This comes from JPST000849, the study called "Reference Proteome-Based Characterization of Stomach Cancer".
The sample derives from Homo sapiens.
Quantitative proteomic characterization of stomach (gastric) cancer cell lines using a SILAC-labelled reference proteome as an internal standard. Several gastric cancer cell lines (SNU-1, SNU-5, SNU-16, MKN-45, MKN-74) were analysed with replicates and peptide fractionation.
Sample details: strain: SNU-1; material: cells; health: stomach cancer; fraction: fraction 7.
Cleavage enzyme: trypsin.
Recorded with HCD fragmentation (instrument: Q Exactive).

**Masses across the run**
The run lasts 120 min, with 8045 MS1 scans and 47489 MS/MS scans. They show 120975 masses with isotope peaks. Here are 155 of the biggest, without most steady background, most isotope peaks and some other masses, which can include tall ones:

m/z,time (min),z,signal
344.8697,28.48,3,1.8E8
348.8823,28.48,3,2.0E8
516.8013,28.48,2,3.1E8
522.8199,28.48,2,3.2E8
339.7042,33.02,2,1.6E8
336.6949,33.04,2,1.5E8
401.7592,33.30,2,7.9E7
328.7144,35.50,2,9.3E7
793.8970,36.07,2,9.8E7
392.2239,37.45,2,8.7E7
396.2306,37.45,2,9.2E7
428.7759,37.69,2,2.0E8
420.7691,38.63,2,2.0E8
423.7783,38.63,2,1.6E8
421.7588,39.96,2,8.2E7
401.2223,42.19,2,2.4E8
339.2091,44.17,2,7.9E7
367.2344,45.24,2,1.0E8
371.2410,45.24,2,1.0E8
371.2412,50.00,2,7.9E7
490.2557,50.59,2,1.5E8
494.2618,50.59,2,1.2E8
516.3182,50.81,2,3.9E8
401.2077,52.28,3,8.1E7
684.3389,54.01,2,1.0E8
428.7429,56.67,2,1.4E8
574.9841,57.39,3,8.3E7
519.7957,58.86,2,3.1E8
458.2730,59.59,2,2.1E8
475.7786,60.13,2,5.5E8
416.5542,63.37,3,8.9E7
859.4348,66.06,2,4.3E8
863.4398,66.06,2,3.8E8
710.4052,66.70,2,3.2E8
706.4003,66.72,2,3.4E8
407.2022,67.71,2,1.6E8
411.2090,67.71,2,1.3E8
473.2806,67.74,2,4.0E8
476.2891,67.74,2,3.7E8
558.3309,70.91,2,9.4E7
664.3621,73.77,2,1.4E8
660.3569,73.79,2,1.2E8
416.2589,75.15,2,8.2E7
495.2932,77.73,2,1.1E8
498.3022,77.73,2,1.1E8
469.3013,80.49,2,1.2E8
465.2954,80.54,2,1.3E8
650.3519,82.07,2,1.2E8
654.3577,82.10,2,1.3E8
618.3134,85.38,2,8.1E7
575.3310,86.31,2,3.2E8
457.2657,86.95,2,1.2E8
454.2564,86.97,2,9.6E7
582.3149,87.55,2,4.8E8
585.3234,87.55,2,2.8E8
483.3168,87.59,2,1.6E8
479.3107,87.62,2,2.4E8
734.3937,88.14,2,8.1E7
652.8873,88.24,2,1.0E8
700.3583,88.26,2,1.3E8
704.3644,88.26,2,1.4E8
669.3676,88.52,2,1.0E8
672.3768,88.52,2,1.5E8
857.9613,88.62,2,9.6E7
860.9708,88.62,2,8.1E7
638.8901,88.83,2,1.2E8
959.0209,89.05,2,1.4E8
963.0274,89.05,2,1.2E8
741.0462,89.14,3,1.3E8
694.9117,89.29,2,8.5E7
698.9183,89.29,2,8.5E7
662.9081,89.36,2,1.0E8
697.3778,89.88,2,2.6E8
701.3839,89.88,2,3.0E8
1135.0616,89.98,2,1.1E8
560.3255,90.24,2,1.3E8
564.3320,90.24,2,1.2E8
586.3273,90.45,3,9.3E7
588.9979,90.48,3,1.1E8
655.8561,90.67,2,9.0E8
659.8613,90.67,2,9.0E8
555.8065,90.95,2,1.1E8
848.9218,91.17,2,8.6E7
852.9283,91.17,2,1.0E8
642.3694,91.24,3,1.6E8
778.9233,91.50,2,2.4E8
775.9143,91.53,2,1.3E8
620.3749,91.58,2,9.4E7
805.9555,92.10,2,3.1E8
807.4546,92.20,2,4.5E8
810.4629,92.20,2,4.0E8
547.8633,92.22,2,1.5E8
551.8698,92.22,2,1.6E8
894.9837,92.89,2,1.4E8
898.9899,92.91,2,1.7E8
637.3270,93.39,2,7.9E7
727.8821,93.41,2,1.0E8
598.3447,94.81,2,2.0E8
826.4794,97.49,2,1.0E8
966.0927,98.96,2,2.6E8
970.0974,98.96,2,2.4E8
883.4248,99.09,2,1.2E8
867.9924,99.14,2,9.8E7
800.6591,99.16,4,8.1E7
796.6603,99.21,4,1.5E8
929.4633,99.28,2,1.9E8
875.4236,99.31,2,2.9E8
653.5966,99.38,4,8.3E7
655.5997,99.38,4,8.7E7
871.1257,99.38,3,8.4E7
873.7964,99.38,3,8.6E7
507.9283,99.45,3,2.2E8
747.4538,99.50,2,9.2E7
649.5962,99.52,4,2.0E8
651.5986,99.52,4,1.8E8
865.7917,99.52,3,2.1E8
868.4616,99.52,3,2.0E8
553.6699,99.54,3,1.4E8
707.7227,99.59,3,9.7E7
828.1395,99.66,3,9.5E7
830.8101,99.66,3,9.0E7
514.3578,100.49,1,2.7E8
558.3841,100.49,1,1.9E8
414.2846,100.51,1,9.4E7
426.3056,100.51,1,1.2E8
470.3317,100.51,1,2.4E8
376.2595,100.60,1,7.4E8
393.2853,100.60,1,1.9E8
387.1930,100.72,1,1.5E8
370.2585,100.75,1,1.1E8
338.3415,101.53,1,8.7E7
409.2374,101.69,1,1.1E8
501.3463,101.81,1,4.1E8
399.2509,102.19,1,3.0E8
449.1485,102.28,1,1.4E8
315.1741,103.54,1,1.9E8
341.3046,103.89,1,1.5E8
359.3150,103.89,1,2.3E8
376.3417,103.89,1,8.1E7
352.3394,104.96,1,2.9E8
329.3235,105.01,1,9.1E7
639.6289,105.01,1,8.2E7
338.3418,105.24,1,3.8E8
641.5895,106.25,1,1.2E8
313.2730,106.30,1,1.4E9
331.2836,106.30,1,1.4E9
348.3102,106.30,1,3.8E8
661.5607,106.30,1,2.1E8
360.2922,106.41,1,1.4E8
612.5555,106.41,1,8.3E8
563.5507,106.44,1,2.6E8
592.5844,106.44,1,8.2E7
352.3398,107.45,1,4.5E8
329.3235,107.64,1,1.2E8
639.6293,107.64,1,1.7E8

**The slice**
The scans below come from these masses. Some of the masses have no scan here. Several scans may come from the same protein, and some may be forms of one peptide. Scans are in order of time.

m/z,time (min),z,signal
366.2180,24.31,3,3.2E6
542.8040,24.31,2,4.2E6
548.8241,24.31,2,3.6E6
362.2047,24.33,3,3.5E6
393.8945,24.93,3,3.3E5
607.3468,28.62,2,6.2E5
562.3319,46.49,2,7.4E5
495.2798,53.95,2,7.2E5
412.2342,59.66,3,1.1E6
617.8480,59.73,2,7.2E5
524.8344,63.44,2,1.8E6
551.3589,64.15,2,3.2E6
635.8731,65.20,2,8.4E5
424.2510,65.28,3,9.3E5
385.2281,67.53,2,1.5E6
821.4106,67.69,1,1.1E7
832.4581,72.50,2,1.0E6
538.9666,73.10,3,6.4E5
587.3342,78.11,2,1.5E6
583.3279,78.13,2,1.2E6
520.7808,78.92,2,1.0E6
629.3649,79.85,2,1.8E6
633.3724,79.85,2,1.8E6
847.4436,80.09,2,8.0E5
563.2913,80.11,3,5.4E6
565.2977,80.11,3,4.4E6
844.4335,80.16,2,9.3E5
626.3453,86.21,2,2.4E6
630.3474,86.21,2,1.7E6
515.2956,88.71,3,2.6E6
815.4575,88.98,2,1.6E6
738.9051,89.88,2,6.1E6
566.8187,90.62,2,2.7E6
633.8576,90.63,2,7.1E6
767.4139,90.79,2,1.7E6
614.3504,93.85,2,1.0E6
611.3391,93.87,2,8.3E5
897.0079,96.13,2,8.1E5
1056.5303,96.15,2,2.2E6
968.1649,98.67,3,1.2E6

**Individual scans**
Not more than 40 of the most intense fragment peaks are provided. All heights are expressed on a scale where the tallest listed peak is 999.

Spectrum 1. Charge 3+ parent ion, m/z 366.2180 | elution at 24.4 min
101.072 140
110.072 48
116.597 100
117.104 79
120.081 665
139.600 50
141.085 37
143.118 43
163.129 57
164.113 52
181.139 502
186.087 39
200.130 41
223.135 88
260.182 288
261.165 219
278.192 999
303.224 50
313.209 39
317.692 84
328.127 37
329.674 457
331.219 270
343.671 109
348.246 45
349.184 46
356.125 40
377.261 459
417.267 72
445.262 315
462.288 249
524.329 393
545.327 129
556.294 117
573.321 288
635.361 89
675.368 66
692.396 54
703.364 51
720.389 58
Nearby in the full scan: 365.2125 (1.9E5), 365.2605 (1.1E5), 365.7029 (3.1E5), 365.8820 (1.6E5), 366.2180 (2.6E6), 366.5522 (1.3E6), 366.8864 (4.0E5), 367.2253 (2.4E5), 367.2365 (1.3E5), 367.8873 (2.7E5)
Candidate peptides: {"R(+6.02)PANQFVPR(+6.02)": "99%"}
Source protein: Casein kinase II subunit beta (CSNK2B, P67870)
Marked peaks: 101.07 (imm. Q), 120.08 (imm. F), 139.60 (y2^2), 163.13 (y1-H2O), 164.11 (y1-NH3), 181.14 (y1), 186.09 (int AN), 223.14 (b4^2), 260.18 (b2), 261.17 (y2-NH3), 278.19 (y2), 303.22 (a3), 313.21 (b3-H2O), 331.22 (b3), 377.26 (y3), 417.27 (a4), 445.26 (b4), 524.33 (y4), 545.33 (a5), 556.29 (b5-NH3), 573.32 (b5), 635.36 (y5-NH3), 692.40 (a6), 703.36 (b6-NH3), 720.39 (b6)

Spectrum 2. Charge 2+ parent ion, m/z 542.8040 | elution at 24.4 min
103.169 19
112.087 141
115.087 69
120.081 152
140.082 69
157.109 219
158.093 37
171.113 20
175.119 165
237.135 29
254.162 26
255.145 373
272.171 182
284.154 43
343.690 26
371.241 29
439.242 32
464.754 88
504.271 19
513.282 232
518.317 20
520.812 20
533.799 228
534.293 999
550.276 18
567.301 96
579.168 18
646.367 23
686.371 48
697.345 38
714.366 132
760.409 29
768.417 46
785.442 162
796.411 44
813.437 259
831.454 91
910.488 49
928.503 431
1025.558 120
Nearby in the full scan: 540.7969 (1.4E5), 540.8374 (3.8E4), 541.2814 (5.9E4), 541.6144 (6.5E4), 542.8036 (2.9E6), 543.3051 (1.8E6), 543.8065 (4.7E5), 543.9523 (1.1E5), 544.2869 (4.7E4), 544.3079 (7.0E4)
Candidate peptides: {"RPANQFVPR": "99%"}
Source protein: Casein kinase II subunit beta (CSNK2B, P67870)
Marked peaks: 112.09 (imm. R-NH3), 120.08 (imm. F), 157.11 (y1-H2O), 158.09 (y1-NH3), 175.12 (y1), 237.14 (b2-NH3), 254.16 (b2), 255.15 (y2-NH3), 272.17 (y2), 284.15 (b5^2), 371.24 (y3), 439.24 (b4), 464.75 (y8^2), 533.80 (parent-H2O^2), 534.29 (parent-NH3^2), 550.28 (b5-NH3), 567.30 (b5), 646.37 (y5), 686.37 (a6), 697.35 (b6-NH3), 714.37 (b6), 760.41 (y6), 785.44 (a7), 796.41 (b7-NH3), 813.44 (b7), 831.45 (y7), 910.49 (b8), 928.50 (y8)

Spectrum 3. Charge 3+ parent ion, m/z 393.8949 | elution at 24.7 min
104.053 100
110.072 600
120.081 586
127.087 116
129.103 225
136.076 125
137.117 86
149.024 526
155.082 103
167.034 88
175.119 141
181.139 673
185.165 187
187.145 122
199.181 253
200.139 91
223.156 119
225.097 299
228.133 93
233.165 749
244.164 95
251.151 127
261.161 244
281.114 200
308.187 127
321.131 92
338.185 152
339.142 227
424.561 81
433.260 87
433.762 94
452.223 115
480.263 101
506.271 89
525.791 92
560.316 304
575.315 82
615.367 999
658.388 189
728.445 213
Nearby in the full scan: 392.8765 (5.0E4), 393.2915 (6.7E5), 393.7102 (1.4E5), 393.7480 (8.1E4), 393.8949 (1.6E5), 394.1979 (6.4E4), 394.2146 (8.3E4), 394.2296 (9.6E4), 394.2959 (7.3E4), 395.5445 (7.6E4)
Candidate peptides: {"INSHLPSHIR(+6.02)": "99%"}
Source protein: Pseudouridylate synthase 1 homolog (PUS1, Q9Y606)
Marked peaks: 110.07 (imm. H), 181.14 (y1), 200.14 (a2), 228.13 (b2), 251.15 (y4-NH3^2), 308.19 (y5^2), 321.13 (int NSH-H2O), 339.14 (int NSH), 433.26 (y7^2), 433.76 (y7^2 iso1), 452.22 (b4), 615.37 (y5), 728.45 (y6)

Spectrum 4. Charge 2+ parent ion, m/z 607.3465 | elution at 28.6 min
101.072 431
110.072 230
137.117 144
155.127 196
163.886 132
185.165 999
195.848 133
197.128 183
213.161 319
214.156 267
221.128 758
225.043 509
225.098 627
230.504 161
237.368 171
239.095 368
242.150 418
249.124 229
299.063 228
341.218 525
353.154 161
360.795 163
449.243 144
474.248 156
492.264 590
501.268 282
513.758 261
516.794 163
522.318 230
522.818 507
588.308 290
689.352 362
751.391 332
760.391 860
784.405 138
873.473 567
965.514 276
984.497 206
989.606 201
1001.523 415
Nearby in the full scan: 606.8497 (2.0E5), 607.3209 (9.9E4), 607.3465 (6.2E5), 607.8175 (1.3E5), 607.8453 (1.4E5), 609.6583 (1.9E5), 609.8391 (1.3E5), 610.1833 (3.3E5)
Candidate peptides: {"VIQIATSSSTAK(+8.01)": "99%"}
Source protein: ATP-dependent RNA helicase DHX30 (DHX30, Q7L2E3)
Marked peaks: 101.07 (imm. Q), 137.12 (y1-H2O), 155.13 (y1), 185.17 (a2), 213.16 (b2), 214.16 (int IQ-CO), 242.15 (int IQ), 341.22 (b3), 492.26 (y10-H2O^2), 501.27 (y5), 588.31 (y6), 689.35 (y7), 760.39 (y8), 873.47 (y9), 984.50 (y10-NH3), 1001.52 (y10)

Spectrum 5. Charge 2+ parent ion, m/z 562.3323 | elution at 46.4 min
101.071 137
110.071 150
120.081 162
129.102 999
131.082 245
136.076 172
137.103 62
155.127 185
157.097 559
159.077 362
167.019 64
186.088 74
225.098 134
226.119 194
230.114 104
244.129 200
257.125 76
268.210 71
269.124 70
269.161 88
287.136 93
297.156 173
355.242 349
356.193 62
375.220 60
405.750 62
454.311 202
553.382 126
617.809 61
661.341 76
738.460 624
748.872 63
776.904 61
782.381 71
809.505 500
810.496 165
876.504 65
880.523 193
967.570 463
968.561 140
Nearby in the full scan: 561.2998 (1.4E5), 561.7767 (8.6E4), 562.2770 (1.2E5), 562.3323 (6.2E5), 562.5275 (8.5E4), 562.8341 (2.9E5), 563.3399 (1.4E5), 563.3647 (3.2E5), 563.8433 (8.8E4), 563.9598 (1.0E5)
Candidate peptides: {"GVSAAGQVVSLK(+8.01)": "99%"}
Source protein: Pseudouridylate synthase 1 homolog (PUS1, Q9Y606)
Marked peaks: 101.07 (imm. Q), 129.10 (a2), 131.08 (int SA-CO), 155.13 (y1), 157.10 (b2), 159.08 (int SA), 186.09 (int GQ), 226.12 (b3-H2O), 230.11 (int SAA), 244.13 (b3), 257.13 (int AGQ), 268.21 (y2), 287.14 (int SAAG), 297.16 (b4-H2O), 355.24 (y3), 356.19 (int AGQV), 454.31 (y4), 553.38 (y5), 738.46 (y7), 809.51 (y8), 880.52 (y9), 967.57 (y10)

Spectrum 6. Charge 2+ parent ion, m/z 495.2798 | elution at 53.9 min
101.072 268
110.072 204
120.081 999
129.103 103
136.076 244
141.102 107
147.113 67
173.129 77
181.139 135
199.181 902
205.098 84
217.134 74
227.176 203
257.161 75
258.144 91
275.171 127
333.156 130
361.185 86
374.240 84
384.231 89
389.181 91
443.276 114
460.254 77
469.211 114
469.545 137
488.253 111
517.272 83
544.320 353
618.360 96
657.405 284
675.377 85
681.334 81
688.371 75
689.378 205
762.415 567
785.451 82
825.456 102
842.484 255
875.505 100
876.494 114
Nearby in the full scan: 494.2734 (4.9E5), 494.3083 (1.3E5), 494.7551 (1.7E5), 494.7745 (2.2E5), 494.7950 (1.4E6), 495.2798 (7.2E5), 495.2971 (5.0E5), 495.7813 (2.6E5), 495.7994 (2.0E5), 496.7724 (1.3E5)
Candidate peptides: {"FGQLTYVR(+6.02)": "99%"}
Source protein: Elongation factor G, mitochondrial (GFM1, Q96RP9)
Marked peaks: 101.07 (imm. Q), 120.08 (imm. F), 136.08 (imm. Y), 181.14 (y1), 205.10 (b2), 333.16 (b3), 384.23 (y6-H2O^2), 443.28 (y3), 544.32 (y4), 657.41 (y5), 825.46 (y7-NH3), 842.48 (y7)

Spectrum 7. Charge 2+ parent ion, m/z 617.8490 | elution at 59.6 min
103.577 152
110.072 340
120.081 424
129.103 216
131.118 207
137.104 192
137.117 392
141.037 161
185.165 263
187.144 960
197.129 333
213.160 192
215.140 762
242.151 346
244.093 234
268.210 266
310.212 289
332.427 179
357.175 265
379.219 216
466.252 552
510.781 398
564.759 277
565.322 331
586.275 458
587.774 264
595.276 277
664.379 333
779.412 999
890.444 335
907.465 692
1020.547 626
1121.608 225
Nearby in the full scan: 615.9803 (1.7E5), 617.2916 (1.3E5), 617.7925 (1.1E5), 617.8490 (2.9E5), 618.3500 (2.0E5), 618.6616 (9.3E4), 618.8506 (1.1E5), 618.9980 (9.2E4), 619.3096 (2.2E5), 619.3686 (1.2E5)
Candidate peptides: {"ITLQDVVSHSK(+8.01)": "99%"}
Source protein: Ras GTPase-activating-like protein IQGAP1 (IQGAP1, P46940)
Marked peaks: 110.07 (imm. H), 137.12 (y1-H2O), 187.14 (a2), 197.13 (b2-H2O), 215.14 (b2), 242.15 (int LQ), 244.09 (int QD), 310.21 (b3-H2O), 357.18 (int LQD), 379.22 (y3), 466.25 (y4), 510.78 (y9^2), 565.32 (y5), 664.38 (y6), 779.41 (y7), 890.44 (y8-NH3), 907.47 (y8), 1020.55 (y9), 1121.61 (y10)

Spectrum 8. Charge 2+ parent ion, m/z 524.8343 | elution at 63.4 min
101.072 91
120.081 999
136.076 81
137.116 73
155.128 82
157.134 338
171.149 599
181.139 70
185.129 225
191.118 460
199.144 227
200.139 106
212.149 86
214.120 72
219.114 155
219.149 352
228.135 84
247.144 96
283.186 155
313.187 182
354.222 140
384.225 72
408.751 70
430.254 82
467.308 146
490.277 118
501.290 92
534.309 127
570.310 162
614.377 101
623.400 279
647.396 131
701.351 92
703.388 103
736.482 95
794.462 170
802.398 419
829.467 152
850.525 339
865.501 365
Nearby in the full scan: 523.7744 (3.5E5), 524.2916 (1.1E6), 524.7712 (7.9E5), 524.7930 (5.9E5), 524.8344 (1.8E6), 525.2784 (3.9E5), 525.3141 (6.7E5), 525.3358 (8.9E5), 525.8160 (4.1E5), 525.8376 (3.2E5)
Candidate peptides: {"VVNLGVLAQK(+8.01)": "99%"}
Source protein: WD repeat-containing protein 36 (WDR36, Q8NI36)
Marked peaks: 101.07 (imm. Q), 137.12 (y1-H2O), 155.13 (y1), 171.15 (a2), 199.14 (b2), 283.19 (y2), 313.19 (b3), 354.22 (y3), 384.23 (int VNLG), 467.31 (y4), 623.40 (y6), 736.48 (y7), 850.53 (y8)

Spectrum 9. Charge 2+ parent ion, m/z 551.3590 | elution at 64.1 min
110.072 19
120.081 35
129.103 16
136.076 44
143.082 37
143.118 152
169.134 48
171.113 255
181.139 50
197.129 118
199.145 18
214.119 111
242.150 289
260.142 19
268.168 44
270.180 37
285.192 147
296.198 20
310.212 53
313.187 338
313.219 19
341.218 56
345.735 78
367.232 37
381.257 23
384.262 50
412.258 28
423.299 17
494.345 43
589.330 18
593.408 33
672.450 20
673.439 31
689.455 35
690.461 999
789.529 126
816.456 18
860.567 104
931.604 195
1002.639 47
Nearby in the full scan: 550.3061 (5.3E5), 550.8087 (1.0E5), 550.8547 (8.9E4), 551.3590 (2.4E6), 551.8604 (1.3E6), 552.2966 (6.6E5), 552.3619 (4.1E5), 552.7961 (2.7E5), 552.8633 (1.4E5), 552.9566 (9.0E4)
Candidate peptides: {"VAAAVPVIISR(+6.02)": "99%"}
Source protein: Dr1-associated corepressor (DRAP1, Q14919)
Marked peaks: 143.08 (int AA), 143.12 (a2), 169.13 (int VP-CO), 171.11 (b2), 181.14 (y1), 197.13 (int VP), 214.12 (int AAA), 242.15 (b3), 268.17 (y2), 285.19 (a4), 296.20 (int VPV), 310.21 (int PVI), 313.19 (b4), 345.74 (y6^2), 367.23 (int AVPV), 381.26 (y3), 384.26 (a5), 412.26 (b5), 423.30 (int PVII), 494.35 (y4), 593.41 (y5), 672.45 (y6-H2O), 673.44 (y6-NH3), 690.46 (y6), 789.53 (y7), 860.57 (y8), 931.60 (y9), 1002.64 (y10)

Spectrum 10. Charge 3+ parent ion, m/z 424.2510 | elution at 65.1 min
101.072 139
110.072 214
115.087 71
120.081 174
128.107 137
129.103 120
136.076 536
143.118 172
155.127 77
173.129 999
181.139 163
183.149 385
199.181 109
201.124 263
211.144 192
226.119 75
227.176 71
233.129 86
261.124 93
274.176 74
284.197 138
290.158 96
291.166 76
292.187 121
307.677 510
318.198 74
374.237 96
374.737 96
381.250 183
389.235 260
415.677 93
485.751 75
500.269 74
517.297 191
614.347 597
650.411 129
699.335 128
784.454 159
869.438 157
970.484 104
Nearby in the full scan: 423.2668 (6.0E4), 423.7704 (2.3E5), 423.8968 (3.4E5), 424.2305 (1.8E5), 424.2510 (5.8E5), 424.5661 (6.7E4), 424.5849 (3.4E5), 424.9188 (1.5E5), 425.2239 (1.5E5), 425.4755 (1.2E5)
Candidate peptides: {"YPILGIPQAHR(+6.02)": "99%"}
Source protein: Mitotic interactor and substrate of PLK1 (MISP, Q8IVT2)
Marked peaks: 101.07 (imm. Q), 110.07 (imm. H), 136.08 (imm. Y), 181.14 (y1), 233.13 (a2), 261.12 (b2), 284.20 (int ILG), 307.68 (y5^2), 318.20 (y2), 381.25 (int PILG), 389.24 (y3), 500.27 (y4-NH3), 517.30 (y4), 614.35 (y5), 784.45 (y7)

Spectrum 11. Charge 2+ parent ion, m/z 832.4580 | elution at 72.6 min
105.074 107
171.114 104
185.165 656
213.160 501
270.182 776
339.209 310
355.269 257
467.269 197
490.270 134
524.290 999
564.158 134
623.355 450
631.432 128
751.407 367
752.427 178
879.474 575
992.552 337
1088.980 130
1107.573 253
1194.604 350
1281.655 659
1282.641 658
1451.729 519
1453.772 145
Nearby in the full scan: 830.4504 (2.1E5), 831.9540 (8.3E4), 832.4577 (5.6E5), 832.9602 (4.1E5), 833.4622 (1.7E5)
Candidate peptides: {"VIGLSSDLQQVGGASAR(+6.02)": "99%"}
Source protein: Eukaryotic translation initiation factor 3 subunit F (EIF3F, O00303)
Marked peaks: 171.11 (int IG), 185.17 (a2), 213.16 (b2), 270.18 (b3), 339.21 (y3), 467.27 (y5), 524.29 (y6), 623.36 (y7), 751.41 (y8), 879.47 (y9), 992.55 (y10), 1107.57 (y11), 1194.60 (y12), 1281.66 (y13), 1451.73 (y15)

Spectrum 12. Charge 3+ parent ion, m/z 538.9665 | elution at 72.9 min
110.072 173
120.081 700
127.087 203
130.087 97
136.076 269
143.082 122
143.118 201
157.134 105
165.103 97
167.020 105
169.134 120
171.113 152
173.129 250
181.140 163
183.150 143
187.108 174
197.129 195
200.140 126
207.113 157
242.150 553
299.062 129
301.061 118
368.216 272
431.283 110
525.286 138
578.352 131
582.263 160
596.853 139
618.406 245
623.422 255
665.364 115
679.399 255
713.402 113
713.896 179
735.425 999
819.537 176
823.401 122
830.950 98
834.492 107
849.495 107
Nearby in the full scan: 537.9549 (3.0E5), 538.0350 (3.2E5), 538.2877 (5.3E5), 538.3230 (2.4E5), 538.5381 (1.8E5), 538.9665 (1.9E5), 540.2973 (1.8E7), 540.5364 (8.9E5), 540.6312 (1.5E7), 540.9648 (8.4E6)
Candidate peptides: {"NAHSTAIAGLTFLHR(+6.02)": "99%"}
Source protein: WD repeat-containing protein 36 (WDR36, Q8NI36)
Marked peaks: 110.07 (imm. H), 120.08 (imm. F), 181.14 (y1), 242.15 (int IAG), 431.28 (y3), 578.35 (y4), 582.26 (b6), 679.40 (y5), 823.40 (b9), 849.50 (y7)

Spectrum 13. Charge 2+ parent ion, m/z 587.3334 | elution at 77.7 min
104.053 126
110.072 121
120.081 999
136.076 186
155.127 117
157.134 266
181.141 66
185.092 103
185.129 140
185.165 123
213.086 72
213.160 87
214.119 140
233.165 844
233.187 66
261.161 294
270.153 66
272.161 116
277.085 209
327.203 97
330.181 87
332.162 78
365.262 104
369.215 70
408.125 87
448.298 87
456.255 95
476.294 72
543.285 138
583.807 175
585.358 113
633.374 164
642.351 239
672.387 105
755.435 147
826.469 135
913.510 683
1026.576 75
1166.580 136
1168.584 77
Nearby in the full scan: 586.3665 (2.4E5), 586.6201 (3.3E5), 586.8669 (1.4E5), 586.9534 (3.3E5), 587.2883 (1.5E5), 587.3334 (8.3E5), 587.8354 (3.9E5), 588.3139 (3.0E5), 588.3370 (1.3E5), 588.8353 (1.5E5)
Candidate peptides: {"FLSAIVSSVDK(+8.01)": "99%"}
Source protein: Ras GTPase-activating-like protein IQGAP1 (IQGAP1, P46940)
Marked peaks: 120.08 (imm. F), 155.13 (y1), 157.13 (int AI-CO), 185.13 (int AI), 185.17 (int IV-CO), 213.16 (int IV), 233.17 (a2), 261.16 (b2), 270.15 (y2), 272.16 (int LSA), 330.18 (b3-H2O), 369.22 (y7-H2O^2), 456.26 (y4), 543.29 (y5), 642.35 (y6), 755.44 (y7), 826.47 (y8), 913.51 (y9), 1026.58 (y10)

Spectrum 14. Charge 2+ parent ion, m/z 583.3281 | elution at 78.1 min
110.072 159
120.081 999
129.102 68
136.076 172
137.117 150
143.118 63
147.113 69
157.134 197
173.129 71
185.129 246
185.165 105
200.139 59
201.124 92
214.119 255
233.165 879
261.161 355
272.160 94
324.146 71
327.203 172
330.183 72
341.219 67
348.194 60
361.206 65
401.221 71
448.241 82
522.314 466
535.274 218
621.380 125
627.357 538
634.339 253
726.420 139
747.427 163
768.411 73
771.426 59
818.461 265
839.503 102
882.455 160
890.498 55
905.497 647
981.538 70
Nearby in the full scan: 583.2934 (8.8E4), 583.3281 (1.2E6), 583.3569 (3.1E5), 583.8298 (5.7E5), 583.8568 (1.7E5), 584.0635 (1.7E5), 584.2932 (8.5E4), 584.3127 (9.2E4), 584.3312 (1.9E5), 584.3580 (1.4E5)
Compared with scan 13, this peptide measures about 8.01 Da lighter. Shared peaks include that scan's b2. Moved by the same mass: that scan's y1 to 147.11, y4 to 448.24, y5 to 535.27, y6 to 634.34, y7 to 747.43.
Candidate peptides: {"FLSAIVSSVDK": "99%"}
Source protein: Ras GTPase-activating-like protein IQGAP1 (IQGAP1, P46940)
Marked peaks: 120.08 (imm. F), 129.10 (y1-H2O), 147.11 (y1), 157.13 (int AI-CO), 173.13 (int LS-CO), 185.13 (int AI), 201.12 (int LS), 233.17 (a2), 261.16 (b2), 272.16 (int LSA), 330.18 (b3-H2O), 348.19 (b3), 361.21 (y3), 401.22 (b4-H2O), 448.24 (y4), 535.27 (y5), 634.34 (y6), 747.43 (y7), 818.46 (y8), 905.50 (y9)

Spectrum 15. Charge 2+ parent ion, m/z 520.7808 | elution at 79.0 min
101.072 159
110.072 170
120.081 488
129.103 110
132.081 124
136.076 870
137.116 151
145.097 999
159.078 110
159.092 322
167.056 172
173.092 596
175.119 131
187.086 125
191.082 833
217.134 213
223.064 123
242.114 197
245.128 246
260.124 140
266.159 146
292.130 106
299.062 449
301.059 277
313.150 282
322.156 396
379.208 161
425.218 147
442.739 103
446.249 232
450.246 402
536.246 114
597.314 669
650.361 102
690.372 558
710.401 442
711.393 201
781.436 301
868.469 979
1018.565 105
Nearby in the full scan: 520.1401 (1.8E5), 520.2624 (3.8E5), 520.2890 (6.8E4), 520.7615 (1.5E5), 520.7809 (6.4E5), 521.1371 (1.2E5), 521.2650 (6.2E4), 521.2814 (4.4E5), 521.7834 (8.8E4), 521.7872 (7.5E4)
Candidate peptides: {"TASALFAGFR": "99%"}
Source protein: WD repeat-containing protein 36 (WDR36, Q8NI36)
Marked peaks: 120.08 (imm. F), 145.10 (a2), 159.08 (int AS), 173.09 (b2), 175.12 (y1), 242.11 (b3-H2O), 260.12 (b3), 313.15 (b4-H2O), 379.21 (y3), 450.25 (y4), 597.31 (y5), 710.40 (y6), 781.44 (y7), 868.47 (y8)

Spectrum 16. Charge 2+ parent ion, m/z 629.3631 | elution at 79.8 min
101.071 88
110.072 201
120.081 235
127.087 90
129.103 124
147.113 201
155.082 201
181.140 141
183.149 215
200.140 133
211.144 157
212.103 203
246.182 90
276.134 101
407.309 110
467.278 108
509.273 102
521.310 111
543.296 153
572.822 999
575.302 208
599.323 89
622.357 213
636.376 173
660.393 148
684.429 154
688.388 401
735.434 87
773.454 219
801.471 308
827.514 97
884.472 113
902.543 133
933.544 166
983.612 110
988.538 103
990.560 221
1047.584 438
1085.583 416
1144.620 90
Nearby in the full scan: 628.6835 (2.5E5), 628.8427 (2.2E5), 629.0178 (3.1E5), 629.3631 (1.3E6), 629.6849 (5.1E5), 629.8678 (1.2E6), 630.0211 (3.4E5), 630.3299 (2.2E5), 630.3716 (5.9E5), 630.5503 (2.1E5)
Candidate peptides: {"LPGGPTLTFQVK": "99%"}
Source protein: Suppressor of SWI4 1 homolog (PPAN, Q9NQ55)
Marked peaks: 101.07 (imm. Q), 120.08 (imm. F), 127.09 (int PG-CO), 129.10 (y1-H2O), 147.11 (y1), 155.08 (int PG), 183.15 (a2), 211.14 (b2), 212.10 (int PGG), 246.18 (y2), 276.13 (int FQ), 467.28 (y8^2), 521.31 (y4), 572.82 (y11^2), 622.36 (y5), 636.38 (b7), 735.43 (y6), 933.54 (y8), 990.56 (y9), 1047.58 (y10)

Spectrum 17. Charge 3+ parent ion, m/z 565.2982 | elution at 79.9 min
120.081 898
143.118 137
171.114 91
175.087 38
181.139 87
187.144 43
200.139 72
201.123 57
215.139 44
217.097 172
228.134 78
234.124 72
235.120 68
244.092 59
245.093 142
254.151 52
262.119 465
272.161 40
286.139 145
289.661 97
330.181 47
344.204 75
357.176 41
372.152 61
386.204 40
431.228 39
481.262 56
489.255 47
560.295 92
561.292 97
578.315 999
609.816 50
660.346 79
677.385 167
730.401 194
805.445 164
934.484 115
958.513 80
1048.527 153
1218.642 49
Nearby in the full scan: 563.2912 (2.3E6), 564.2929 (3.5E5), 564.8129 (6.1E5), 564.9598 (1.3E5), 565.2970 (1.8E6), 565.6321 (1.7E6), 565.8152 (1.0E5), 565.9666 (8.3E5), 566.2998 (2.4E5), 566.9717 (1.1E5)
Candidate peptides: {"FNLTGLNEQVPHYR(+6.02)": "99%"}
Source protein: Casein kinase II subunit beta (CSNK2B, P67870)
Marked peaks: 120.08 (imm. F), 143.12 (int GL-CO), 171.11 (int GL), 181.14 (y1), 187.14 (int LT-CO), 200.14 (int NL-CO), 215.14 (int LT), 228.13 (int NL), 234.12 (a2), 235.12 (int PH), 244.09 (int NE), 245.09 (b2-NH3), 254.15 (int LTG-H2O), 262.12 (b2), 272.16 (int LTG), 289.66 (y4^2), 344.20 (y2), 357.18 (int LNE), 372.15 (int NEQ), 386.20 (int NLTG), 481.26 (y3), 561.29 (y4-NH3), 578.32 (y4), 609.82 (y10^2), 660.35 (y11^2), 677.39 (y5), 805.45 (y6), 934.48 (y7), 1048.53 (y8), 1218.64 (y10)

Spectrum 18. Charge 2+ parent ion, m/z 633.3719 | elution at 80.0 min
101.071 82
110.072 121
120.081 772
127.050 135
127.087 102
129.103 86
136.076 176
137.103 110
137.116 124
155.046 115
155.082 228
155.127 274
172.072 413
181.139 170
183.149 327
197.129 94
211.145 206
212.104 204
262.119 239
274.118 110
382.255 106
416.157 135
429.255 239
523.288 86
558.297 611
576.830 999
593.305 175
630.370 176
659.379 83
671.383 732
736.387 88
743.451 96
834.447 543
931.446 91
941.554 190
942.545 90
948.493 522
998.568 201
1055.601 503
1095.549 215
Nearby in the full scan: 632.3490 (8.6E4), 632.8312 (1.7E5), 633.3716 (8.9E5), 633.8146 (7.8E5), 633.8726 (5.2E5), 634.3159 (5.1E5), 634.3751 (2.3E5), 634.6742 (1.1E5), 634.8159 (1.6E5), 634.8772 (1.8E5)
Compared with scan 16, this peptide measures about 8.02 Da heavier. Recurring here: that scan's b2. Moved by the same mass: scan 16's y1 to 155.13, y5 to 630.37, y6 to 743.45, y8 to 941.55, y10 to 1055.60.
Candidate peptides: {"LPGGPTLTFQVK(+8.01)": "99%"}
Source protein: Suppressor of SWI4 1 homolog (PPAN, Q9NQ55)
Marked peaks: 101.07 (imm. Q), 120.08 (imm. F), 137.12 (y1-H2O), 155.13 (y1), 183.15 (a2), 211.15 (b2), 212.10 (int PGG), 382.26 (y3), 523.29 (b6), 576.83 (y11^2), 630.37 (y5), 743.45 (y6), 941.55 (y8), 1055.60 (y10)

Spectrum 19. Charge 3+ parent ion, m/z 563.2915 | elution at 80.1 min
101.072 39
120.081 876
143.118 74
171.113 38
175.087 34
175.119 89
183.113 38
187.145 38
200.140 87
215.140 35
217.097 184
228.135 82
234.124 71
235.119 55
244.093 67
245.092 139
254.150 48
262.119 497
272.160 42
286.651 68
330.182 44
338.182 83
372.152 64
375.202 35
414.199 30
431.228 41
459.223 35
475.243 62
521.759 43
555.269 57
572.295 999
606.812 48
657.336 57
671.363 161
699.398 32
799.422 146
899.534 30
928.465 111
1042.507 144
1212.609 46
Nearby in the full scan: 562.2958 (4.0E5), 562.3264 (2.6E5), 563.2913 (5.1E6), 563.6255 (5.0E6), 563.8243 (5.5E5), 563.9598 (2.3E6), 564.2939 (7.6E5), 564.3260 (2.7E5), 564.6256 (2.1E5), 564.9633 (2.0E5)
Against scan 17, this peptide measures about 6.02 Da lighter. Shared peaks include that scan's b2. Moved by the same mass, divided by the ion's charge: scan 17's y1 to 175.12, y2 to 338.18, y3 to 475.24, y4 to 572.30, y4^2 to 286.65.
Candidate peptides: {"FNLTGLNEQVPHYR": "99%"}
Source protein: Casein kinase II subunit beta (CSNK2B, P67870)
Marked peaks: 101.07 (imm. Q), 120.08 (imm. F), 143.12 (int GL-CO), 171.11 (int GL), 175.12 (y1), 187.15 (int LT-CO), 200.14 (int NL-CO), 215.14 (int LT), 228.14 (int NL), 234.12 (a2), 235.12 (int PH), 244.09 (int NE), 245.09 (b2-NH3), 254.15 (int LTG-H2O), 262.12 (b2), 272.16 (int LTG), 286.65 (y4^2), 338.18 (y2), 372.15 (int NEQ), 375.20 (b3), 414.20 (int GLNE), 459.22 (b4-NH3), 475.24 (y3), 521.76 (y8^2), 555.27 (y4-NH3), 572.30 (y4), 606.81 (y10^2), 657.34 (y11^2), 671.36 (y5), 799.42 (y6), 928.47 (y7), 1042.51 (y8), 1212.61 (y10)

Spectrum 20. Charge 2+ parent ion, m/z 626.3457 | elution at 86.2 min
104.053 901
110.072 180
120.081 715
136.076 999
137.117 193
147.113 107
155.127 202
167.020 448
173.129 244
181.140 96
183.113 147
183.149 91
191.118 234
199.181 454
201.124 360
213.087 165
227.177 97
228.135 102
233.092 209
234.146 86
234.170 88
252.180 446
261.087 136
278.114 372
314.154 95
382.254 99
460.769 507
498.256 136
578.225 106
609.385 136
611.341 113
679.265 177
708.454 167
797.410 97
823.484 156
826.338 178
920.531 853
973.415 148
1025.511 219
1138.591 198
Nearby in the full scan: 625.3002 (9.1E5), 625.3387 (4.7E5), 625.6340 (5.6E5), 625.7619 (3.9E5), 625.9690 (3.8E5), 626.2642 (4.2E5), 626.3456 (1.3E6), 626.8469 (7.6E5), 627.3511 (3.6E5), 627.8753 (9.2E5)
Candidate peptides: {"LLNNWLTYSK": "90%"}
Source protein: Serine/threonine-protein phosphatase 1 regulatory subunit 10 (PPP1R10, Q96QC0)
Marked peaks: 136.08 (imm. Y), 147.11 (y1), 199.18 (a2), 227.18 (b2), 234.15 (y2), 498.26 (y4), 611.34 (y5), 797.41 (y6), 1025.51 (y8), 1138.59 (y9)

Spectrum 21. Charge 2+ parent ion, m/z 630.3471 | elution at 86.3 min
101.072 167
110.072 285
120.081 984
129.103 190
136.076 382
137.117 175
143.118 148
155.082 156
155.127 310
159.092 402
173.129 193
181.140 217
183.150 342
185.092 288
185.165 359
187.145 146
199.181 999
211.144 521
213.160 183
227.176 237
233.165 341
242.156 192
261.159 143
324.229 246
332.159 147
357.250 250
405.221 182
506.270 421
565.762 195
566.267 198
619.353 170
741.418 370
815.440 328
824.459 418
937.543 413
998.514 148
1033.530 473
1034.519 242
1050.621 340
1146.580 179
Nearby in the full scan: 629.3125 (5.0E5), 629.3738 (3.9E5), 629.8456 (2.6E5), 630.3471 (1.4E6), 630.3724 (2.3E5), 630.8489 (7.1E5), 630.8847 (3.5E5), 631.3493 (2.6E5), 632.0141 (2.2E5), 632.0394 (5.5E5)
Relative to scan 20, the neutral mass is about 8.00 Da heavier. The peaks in common include scan 20's b2. Moved by the same mass: scan 20's y2 to 242.16, y4 to 506.27, y5 to 619.35, y8 to 1033.53.
Candidate peptides: {"LLNNWLTYSK(+8.01)": "99%"}
Source protein: Serine/threonine-protein phosphatase 1 regulatory subunit 10 (PPP1R10, Q96QC0)
Marked peaks: 136.08 (imm. Y), 137.12 (y1-H2O), 155.13 (y1), 159.09 (imm. W), 199.18 (a2), 227.18 (b2), 242.16 (y2), 405.22 (y3), 506.27 (y4), 619.35 (y5), 1033.53 (y8)

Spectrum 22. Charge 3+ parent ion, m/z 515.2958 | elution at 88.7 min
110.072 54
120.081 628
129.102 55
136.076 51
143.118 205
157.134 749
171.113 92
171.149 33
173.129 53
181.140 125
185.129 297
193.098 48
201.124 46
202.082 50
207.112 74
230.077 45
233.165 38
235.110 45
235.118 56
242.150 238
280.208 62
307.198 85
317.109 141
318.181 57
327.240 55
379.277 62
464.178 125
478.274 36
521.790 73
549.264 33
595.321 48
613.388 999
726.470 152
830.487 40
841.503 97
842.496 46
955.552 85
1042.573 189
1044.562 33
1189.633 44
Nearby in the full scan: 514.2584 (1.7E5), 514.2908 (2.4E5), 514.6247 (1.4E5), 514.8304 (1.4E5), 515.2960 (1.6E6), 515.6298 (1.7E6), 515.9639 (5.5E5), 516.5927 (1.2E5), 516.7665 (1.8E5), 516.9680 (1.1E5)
Candidate peptides: {"ALGLFSNDIPHVVR(+6.02)": "99%"}
Source protein: WD repeat-containing protein 36 (WDR36, Q8NI36)
Marked peaks: 110.07 (imm. H), 120.08 (imm. F), 143.12 (int LG-CO), 157.13 (a2), 171.11 (int LG), 181.14 (y1), 185.13 (b2), 202.08 (int SN), 207.11 (int FS-CO), 230.08 (int ND), 235.11 (int FS), 235.12 (int PH), 242.15 (b3), 280.21 (y2), 307.20 (y5^2), 317.11 (int SND), 318.18 (int GLF), 379.28 (y3), 464.18 (int FSND), 478.27 (y8^2), 521.79 (y9^2), 595.32 (y10^2), 613.39 (y5), 726.47 (y6), 841.50 (y7), 1042.57 (y9), 1189.63 (y10)

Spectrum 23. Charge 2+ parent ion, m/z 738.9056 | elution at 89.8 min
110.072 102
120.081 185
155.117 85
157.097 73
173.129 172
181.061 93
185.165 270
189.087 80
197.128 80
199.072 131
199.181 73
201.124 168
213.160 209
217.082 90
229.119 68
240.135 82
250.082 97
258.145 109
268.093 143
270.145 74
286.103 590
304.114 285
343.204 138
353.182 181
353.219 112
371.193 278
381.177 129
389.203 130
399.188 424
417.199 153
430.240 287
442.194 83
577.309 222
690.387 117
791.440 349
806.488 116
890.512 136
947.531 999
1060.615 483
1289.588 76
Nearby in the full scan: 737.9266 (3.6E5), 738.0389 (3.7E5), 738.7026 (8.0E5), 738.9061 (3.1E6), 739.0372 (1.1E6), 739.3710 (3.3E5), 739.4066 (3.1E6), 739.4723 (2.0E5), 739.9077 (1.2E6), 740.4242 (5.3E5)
Candidate peptides: {"ESSIIGVTLFSSTK(+8.01)": "99%"}
Source protein: Quinone oxidoreductase (CRYZ, Q08257)
Marked peaks: 120.08 (imm. F), 157.10 (int GV), 173.13 (int SI-CO), 189.09 (a2), 199.07 (b2-H2O), 201.12 (int SI), 217.08 (b2), 240.14 (int GVT-H2O), 258.15 (int GVT), 286.10 (b3-H2O), 304.11 (b3), 343.20 (y3), 389.20 (a4), 399.19 (b4-H2O), 417.20 (b4), 430.24 (y4), 577.31 (y5), 690.39 (y6), 791.44 (y7), 890.51 (y8), 947.53 (y9), 1060.62 (y10)

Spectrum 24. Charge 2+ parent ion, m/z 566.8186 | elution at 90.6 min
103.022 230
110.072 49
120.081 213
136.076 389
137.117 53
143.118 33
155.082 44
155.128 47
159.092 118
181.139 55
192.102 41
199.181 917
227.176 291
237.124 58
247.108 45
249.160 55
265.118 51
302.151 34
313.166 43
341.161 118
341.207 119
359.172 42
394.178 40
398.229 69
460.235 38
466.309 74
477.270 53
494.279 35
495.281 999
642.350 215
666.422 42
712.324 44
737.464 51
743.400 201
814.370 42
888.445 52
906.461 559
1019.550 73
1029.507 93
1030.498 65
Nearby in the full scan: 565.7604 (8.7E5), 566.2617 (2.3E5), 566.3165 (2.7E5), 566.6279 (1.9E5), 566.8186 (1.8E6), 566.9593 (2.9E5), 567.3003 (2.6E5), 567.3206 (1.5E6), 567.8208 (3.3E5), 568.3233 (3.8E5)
Candidate peptides: {"LLYTFPGWK(+8.01)": "99%"}
Source protein: WD repeat-containing protein 36 (WDR36, Q8NI36)
Marked peaks: 120.08 (imm. F), 136.08 (imm. Y), 137.12 (y1-H2O), 155.08 (int PG), 155.13 (y1), 159.09 (imm. W), 199.18 (a2), 227.18 (b2), 237.12 (int YT-CO), 247.11 (int YT-H2O), 265.12 (int YT), 302.15 (int FPG), 313.17 (y5-NH3^2), 341.16 (int PGW), 341.21 (y2), 398.23 (y3), 477.27 (y4-H2O), 495.28 (y4), 642.35 (y5), 743.40 (y6), 888.45 (y7-H2O), 906.46 (y7), 1019.55 (y8)

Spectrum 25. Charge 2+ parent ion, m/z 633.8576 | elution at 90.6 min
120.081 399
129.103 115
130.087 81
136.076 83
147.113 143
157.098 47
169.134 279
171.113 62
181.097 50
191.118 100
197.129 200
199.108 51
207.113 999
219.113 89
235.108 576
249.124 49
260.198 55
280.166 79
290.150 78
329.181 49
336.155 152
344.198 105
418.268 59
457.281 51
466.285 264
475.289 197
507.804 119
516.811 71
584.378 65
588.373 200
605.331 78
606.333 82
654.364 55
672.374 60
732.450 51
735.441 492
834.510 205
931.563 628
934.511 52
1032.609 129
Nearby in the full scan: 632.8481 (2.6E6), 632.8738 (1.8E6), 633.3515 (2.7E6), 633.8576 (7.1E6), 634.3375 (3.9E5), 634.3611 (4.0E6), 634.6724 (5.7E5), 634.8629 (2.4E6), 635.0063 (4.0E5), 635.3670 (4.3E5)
Candidate peptides: {"SFTPVFLGSALK": "99%"}
Source protein: Elongation factor G, mitochondrial (GFM1, Q96RP9)
Marked peaks: 120.08 (imm. F), 129.10 (y1-H2O), 130.09 (y1-NH3), 147.11 (y1), 169.13 (int PV-CO), 171.11 (int LG), 181.10 (int TP-H2O), 197.13 (int PV), 199.11 (int TP), 207.11 (a2), 235.11 (b2), 249.12 (int FT), 260.20 (y2), 329.18 (int LGSA), 336.16 (b3), 344.20 (int PVF), 418.27 (y4), 457.28 (y5-H2O), 466.29 (y9^2), 475.29 (y5), 507.80 (y10-H2O^2), 516.81 (y10^2), 588.37 (y6), 735.44 (y7), 834.51 (y8), 931.56 (y9), 1032.61 (y10)

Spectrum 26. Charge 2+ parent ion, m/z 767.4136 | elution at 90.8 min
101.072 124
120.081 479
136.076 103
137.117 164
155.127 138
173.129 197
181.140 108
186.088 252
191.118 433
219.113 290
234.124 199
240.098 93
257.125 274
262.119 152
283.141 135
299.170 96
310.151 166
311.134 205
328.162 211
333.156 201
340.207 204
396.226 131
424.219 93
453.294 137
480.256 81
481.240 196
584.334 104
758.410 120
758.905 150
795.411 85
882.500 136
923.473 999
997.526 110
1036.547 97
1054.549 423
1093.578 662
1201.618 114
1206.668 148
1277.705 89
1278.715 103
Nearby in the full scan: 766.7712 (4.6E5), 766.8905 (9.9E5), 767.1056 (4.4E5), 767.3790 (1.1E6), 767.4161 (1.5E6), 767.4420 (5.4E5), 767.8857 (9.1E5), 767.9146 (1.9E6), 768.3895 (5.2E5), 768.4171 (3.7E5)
Candidate peptides: {"QGAAIGIPYFTAYR(+6.02)": "99%"}
Source protein: Quinone oxidoreductase (CRYZ, Q08257)
Marked peaks: 101.07 (a1), 120.08 (imm. F), 136.08 (imm. Y), 181.14 (y1), 186.09 (b2), 240.10 (b3-NH3), 257.13 (b3), 310.15 (b4-H2O), 311.13 (b4-NH3), 328.16 (b4), 424.22 (b5-NH3), 480.26 (b6-H2O), 481.24 (b6-NH3), 758.41 (parent-H2O^2), 758.91 (parent-NH3^2), 923.47 (y7), 1093.58 (y9), 1206.67 (y10), 1277.71 (y11), 1278.72 (y11 iso1)

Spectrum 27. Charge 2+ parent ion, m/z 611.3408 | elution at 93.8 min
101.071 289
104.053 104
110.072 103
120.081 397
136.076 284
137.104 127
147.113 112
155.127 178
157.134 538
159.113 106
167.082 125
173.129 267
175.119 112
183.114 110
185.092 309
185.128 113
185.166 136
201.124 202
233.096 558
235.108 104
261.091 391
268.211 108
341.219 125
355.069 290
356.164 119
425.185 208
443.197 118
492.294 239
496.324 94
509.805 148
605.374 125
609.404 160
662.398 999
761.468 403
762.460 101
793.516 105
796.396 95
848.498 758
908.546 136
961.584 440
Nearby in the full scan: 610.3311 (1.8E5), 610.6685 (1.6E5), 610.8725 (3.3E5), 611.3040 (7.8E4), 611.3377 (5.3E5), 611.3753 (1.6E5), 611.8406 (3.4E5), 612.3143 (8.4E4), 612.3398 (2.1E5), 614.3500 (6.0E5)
Candidate peptides: {"EMLSVGLGFLR": "90%"}
Source protein: Protein LYRIC (MTDH, Q86UE4)
Marked peaks: 104.05 (imm. M), 120.08 (imm. F), 173.13 (int LS-CO), 175.12 (y1), 183.11 (int LS-H2O), 201.12 (int LS), 233.10 (a2), 261.09 (b2), 356.16 (b3-H2O), 443.20 (b4-H2O), 492.29 (y4), 605.37 (y5), 662.40 (y6), 761.47 (y7), 848.50 (y8), 961.58 (y9)

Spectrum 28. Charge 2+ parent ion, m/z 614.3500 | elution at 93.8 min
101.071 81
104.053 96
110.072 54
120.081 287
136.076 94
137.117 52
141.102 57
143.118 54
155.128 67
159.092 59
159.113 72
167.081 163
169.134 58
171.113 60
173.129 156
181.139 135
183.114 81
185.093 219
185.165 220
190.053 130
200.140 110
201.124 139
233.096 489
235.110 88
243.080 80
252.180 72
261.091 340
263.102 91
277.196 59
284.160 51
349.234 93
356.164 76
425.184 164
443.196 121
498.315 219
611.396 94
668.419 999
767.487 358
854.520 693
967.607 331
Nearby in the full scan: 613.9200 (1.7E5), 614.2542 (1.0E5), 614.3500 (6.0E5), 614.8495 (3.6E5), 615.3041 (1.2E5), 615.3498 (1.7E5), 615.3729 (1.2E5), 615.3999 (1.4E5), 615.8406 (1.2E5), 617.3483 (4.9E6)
Against scan 27, this peptide measures about 6.02 Da heavier. The peaks in common include scan 27's b2. Shifted by that mass: that scan's y1 to 181.14, y4 to 498.32, y5 to 611.40, y6 to 668.42, y7 to 767.49.
Candidate peptides: {"EMLSVGLGFLR(+6.02)": "99%"}
Source protein: Protein LYRIC (MTDH, Q86UE4)
Marked peaks: 104.05 (imm. M), 120.08 (imm. F), 143.12 (int GL-CO), 171.11 (int GL), 173.13 (int LS-CO), 181.14 (y1), 183.11 (int LS-H2O), 201.12 (int LS), 233.10 (a2), 243.08 (b2-H2O), 261.09 (b2), 277.20 (y2-NH3), 356.16 (b3-H2O), 443.20 (b4-H2O), 498.32 (y4), 611.40 (y5), 668.42 (y6), 767.49 (y7), 854.52 (y8), 967.61 (y9)

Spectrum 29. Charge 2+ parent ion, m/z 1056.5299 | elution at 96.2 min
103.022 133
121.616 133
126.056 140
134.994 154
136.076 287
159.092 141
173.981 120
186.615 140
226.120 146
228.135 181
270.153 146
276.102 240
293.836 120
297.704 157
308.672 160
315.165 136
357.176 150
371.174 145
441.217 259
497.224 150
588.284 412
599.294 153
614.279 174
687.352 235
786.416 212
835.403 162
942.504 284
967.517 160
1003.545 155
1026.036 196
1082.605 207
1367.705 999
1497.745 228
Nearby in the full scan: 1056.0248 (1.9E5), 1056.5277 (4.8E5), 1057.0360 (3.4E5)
Candidate peptides: {"GMSLNLEPDNVGVVVFGNDK(+8.01)": "90%"}
Source protein: ATP synthase F(1) complex subunit alpha, mitochondrial (ATP5F1A, P25705)
Marked peaks: 228.14 (int LN), 270.15 (y2), 276.10 (b3), 315.17 (int SLN), 357.18 (int NLE), 371.17 (b4-H2O), 441.22 (y4), 588.28 (y5), 599.29 (b6-NH3), 687.35 (y6), 786.42 (y7), 942.50 (y9), 1367.71 (y13)

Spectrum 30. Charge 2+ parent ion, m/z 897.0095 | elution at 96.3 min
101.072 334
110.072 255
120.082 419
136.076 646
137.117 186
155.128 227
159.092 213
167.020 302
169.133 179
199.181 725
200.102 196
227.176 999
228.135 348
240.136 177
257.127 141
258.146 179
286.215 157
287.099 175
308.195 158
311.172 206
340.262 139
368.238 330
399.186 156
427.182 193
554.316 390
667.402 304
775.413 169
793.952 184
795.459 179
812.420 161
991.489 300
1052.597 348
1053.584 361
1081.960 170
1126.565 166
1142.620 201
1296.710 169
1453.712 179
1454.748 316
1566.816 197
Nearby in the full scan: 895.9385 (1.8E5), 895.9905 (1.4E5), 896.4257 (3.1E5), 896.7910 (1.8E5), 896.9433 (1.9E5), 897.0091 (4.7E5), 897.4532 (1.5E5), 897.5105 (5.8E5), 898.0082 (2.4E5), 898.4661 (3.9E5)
Candidate peptides: {"ILLGSEQGSLQLWNVK(+8.01)": "99%"}
Source protein: WD repeat-containing protein 36 (WDR36, Q8NI36)
Marked peaks: 101.07 (imm. Q), 137.12 (y1-H2O), 155.13 (y1), 159.09 (imm. W), 199.18 (a2), 227.18 (b2), 240.14 (int LGS-H2O), 258.15 (int LGS), 340.26 (b3), 368.24 (y3), 554.32 (y4), 667.40 (y5), 775.41 (y14-NH3^2), 795.46 (y6), 1052.60 (y9), 1566.82 (y14)

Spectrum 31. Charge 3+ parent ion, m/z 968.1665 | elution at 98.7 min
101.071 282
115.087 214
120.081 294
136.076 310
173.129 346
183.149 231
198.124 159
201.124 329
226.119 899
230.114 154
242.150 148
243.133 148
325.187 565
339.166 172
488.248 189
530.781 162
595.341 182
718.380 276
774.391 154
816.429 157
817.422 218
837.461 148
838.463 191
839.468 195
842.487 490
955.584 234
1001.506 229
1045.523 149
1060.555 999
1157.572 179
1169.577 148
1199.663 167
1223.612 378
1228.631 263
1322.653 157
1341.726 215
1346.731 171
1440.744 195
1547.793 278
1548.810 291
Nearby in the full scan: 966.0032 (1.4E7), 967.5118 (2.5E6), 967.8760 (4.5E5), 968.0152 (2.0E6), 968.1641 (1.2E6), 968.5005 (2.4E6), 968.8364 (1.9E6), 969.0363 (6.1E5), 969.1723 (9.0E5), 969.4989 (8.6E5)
Candidate peptides: {"TVLELM(+15.99)NPEAQLPQVYPFAADLYQK(+8.01)": "90%"}
Source protein: Ras GTPase-activating-like protein IQGAP1 (IQGAP1, P46940)
Marked peaks: 101.07 (imm. Q), 120.08 (imm. F), 136.08 (imm. Y), 173.13 (a2), 201.12 (b2), 325.19 (int PQV), 488.25 (int PQVY), 530.78 (y9^2), 774.39 (y13^2), 816.43 (y7), 817.42 (b7), 1060.56 (y9), 1223.61 (y10), 1547.79 (y13), 1548.81 (y13 iso1)

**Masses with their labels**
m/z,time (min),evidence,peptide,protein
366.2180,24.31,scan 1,R(+6.02)PANQFVPR(+6.02),CSNK2B
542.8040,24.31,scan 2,RPANQFVPR,CSNK2B
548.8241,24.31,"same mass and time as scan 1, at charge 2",R(+6.02)PANQFVPR(+6.02),CSNK2B
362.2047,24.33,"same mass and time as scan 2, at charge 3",RPANQFVPR,CSNK2B
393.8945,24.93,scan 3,INSHLPSHIR(+6.02),PUS1
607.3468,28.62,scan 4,VIQIATSSSTAK(+8.01),DHX30
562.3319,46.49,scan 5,GVSAAGQVVSLK(+8.01),PUS1
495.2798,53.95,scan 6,FGQLTYVR(+6.02),GFM1
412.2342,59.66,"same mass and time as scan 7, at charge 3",ITLQDVVSHSK(+8.01),IQGAP1
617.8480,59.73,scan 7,ITLQDVVSHSK(+8.01),IQGAP1
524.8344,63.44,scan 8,VVNLGVLAQK(+8.01),WDR36
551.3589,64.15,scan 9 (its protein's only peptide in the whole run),VAAAVPVIISR(+6.02),DRAP1 (rests on one peptide)
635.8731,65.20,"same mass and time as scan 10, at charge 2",YPILGIPQAHR(+6.02),MISP
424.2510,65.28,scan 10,YPILGIPQAHR(+6.02),MISP
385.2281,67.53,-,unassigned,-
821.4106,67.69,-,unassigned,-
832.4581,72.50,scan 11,VIGLSSDLQQVGGASAR(+6.02),EIF3F
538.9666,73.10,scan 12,NAHSTAIAGLTFLHR(+6.02),WDR36
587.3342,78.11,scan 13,FLSAIVSSVDK(+8.01),IQGAP1
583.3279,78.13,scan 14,FLSAIVSSVDK,IQGAP1
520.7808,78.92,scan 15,TASALFAGFR,WDR36
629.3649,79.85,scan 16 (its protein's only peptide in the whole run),LPGGPTLTFQVK,PPAN (rests on one peptide)
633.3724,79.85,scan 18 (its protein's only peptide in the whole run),LPGGPTLTFQVK(+8.01),PPAN (rests on one peptide)
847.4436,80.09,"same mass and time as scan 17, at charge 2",FNLTGLNEQVPHYR(+6.02),CSNK2B
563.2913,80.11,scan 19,FNLTGLNEQVPHYR,CSNK2B
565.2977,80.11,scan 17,FNLTGLNEQVPHYR(+6.02),CSNK2B
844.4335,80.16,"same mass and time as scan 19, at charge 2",FNLTGLNEQVPHYR,CSNK2B
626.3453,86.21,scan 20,LLNNWLTYSK,PPP1R10
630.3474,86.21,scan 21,LLNNWLTYSK(+8.01),PPP1R10
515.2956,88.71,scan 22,ALGLFSNDIPHVVR(+6.02),WDR36
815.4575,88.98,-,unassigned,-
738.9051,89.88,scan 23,ESSIIGVTLFSSTK(+8.01),CRYZ
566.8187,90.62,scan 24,LLYTFPGWK(+8.01),WDR36
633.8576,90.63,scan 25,SFTPVFLGSALK,GFM1
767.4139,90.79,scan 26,QGAAIGIPYFTAYR(+6.02),CRYZ
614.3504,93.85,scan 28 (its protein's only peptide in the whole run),EMLSVGLGFLR(+6.02),MTDH (rests on one peptide)
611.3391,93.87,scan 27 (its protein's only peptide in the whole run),EMLSVGLGFLR,MTDH (rests on one peptide)
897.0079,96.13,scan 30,ILLGSEQGSLQLWNVK(+8.01),WDR36
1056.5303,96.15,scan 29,GMSLNLEPDNVGVVVFGNDK(+8.01),ATP5F1A
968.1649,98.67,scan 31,TVLELM(+15.99)NPEAQLPQVYPFAADLYQK(+8.01),IQGAP1

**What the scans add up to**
- Scans 1, 2, 17 and 19: 2 peptides of Casein kinase II subunit beta (CSNK2B, P67870). These scans cover residues 34-47 and 178-186 of its 215 residues.
- Scans 3 and 5: 2 peptides of Pseudouridylate synthase 1 homolog (PUS1, Q9Y606). These scans cover residues 148-159 and 170-179 of its 427 residues.
- Scans 6 and 25: 2 peptides of Elongation factor G, mitochondrial (GFM1, Q96RP9). These scans cover residues 291-302 and 365-372 of its 751 residues.
- Scans 7, 13, 14 and 31: 3 peptides of Ras GTPase-activating-like protein IQGAP1 (IQGAP1, P46940). These scans cover residues 407-431, 925-935 and 1145-1155 of its 1657 residues.
- Scans 8, 12, 15, 22, 24 and 30: 6 peptides of WD repeat-containing protein 36 (WDR36, Q8NI36). These scans cover residues 9-32, 164-179, 183-191, 274-288 and 759-768 of its 895 residues.
- Scans 23 and 26: 2 peptides of Quinone oxidoreductase (CRYZ, Q08257). These scans cover residues 125-138 and 263-276 of its 329 residues.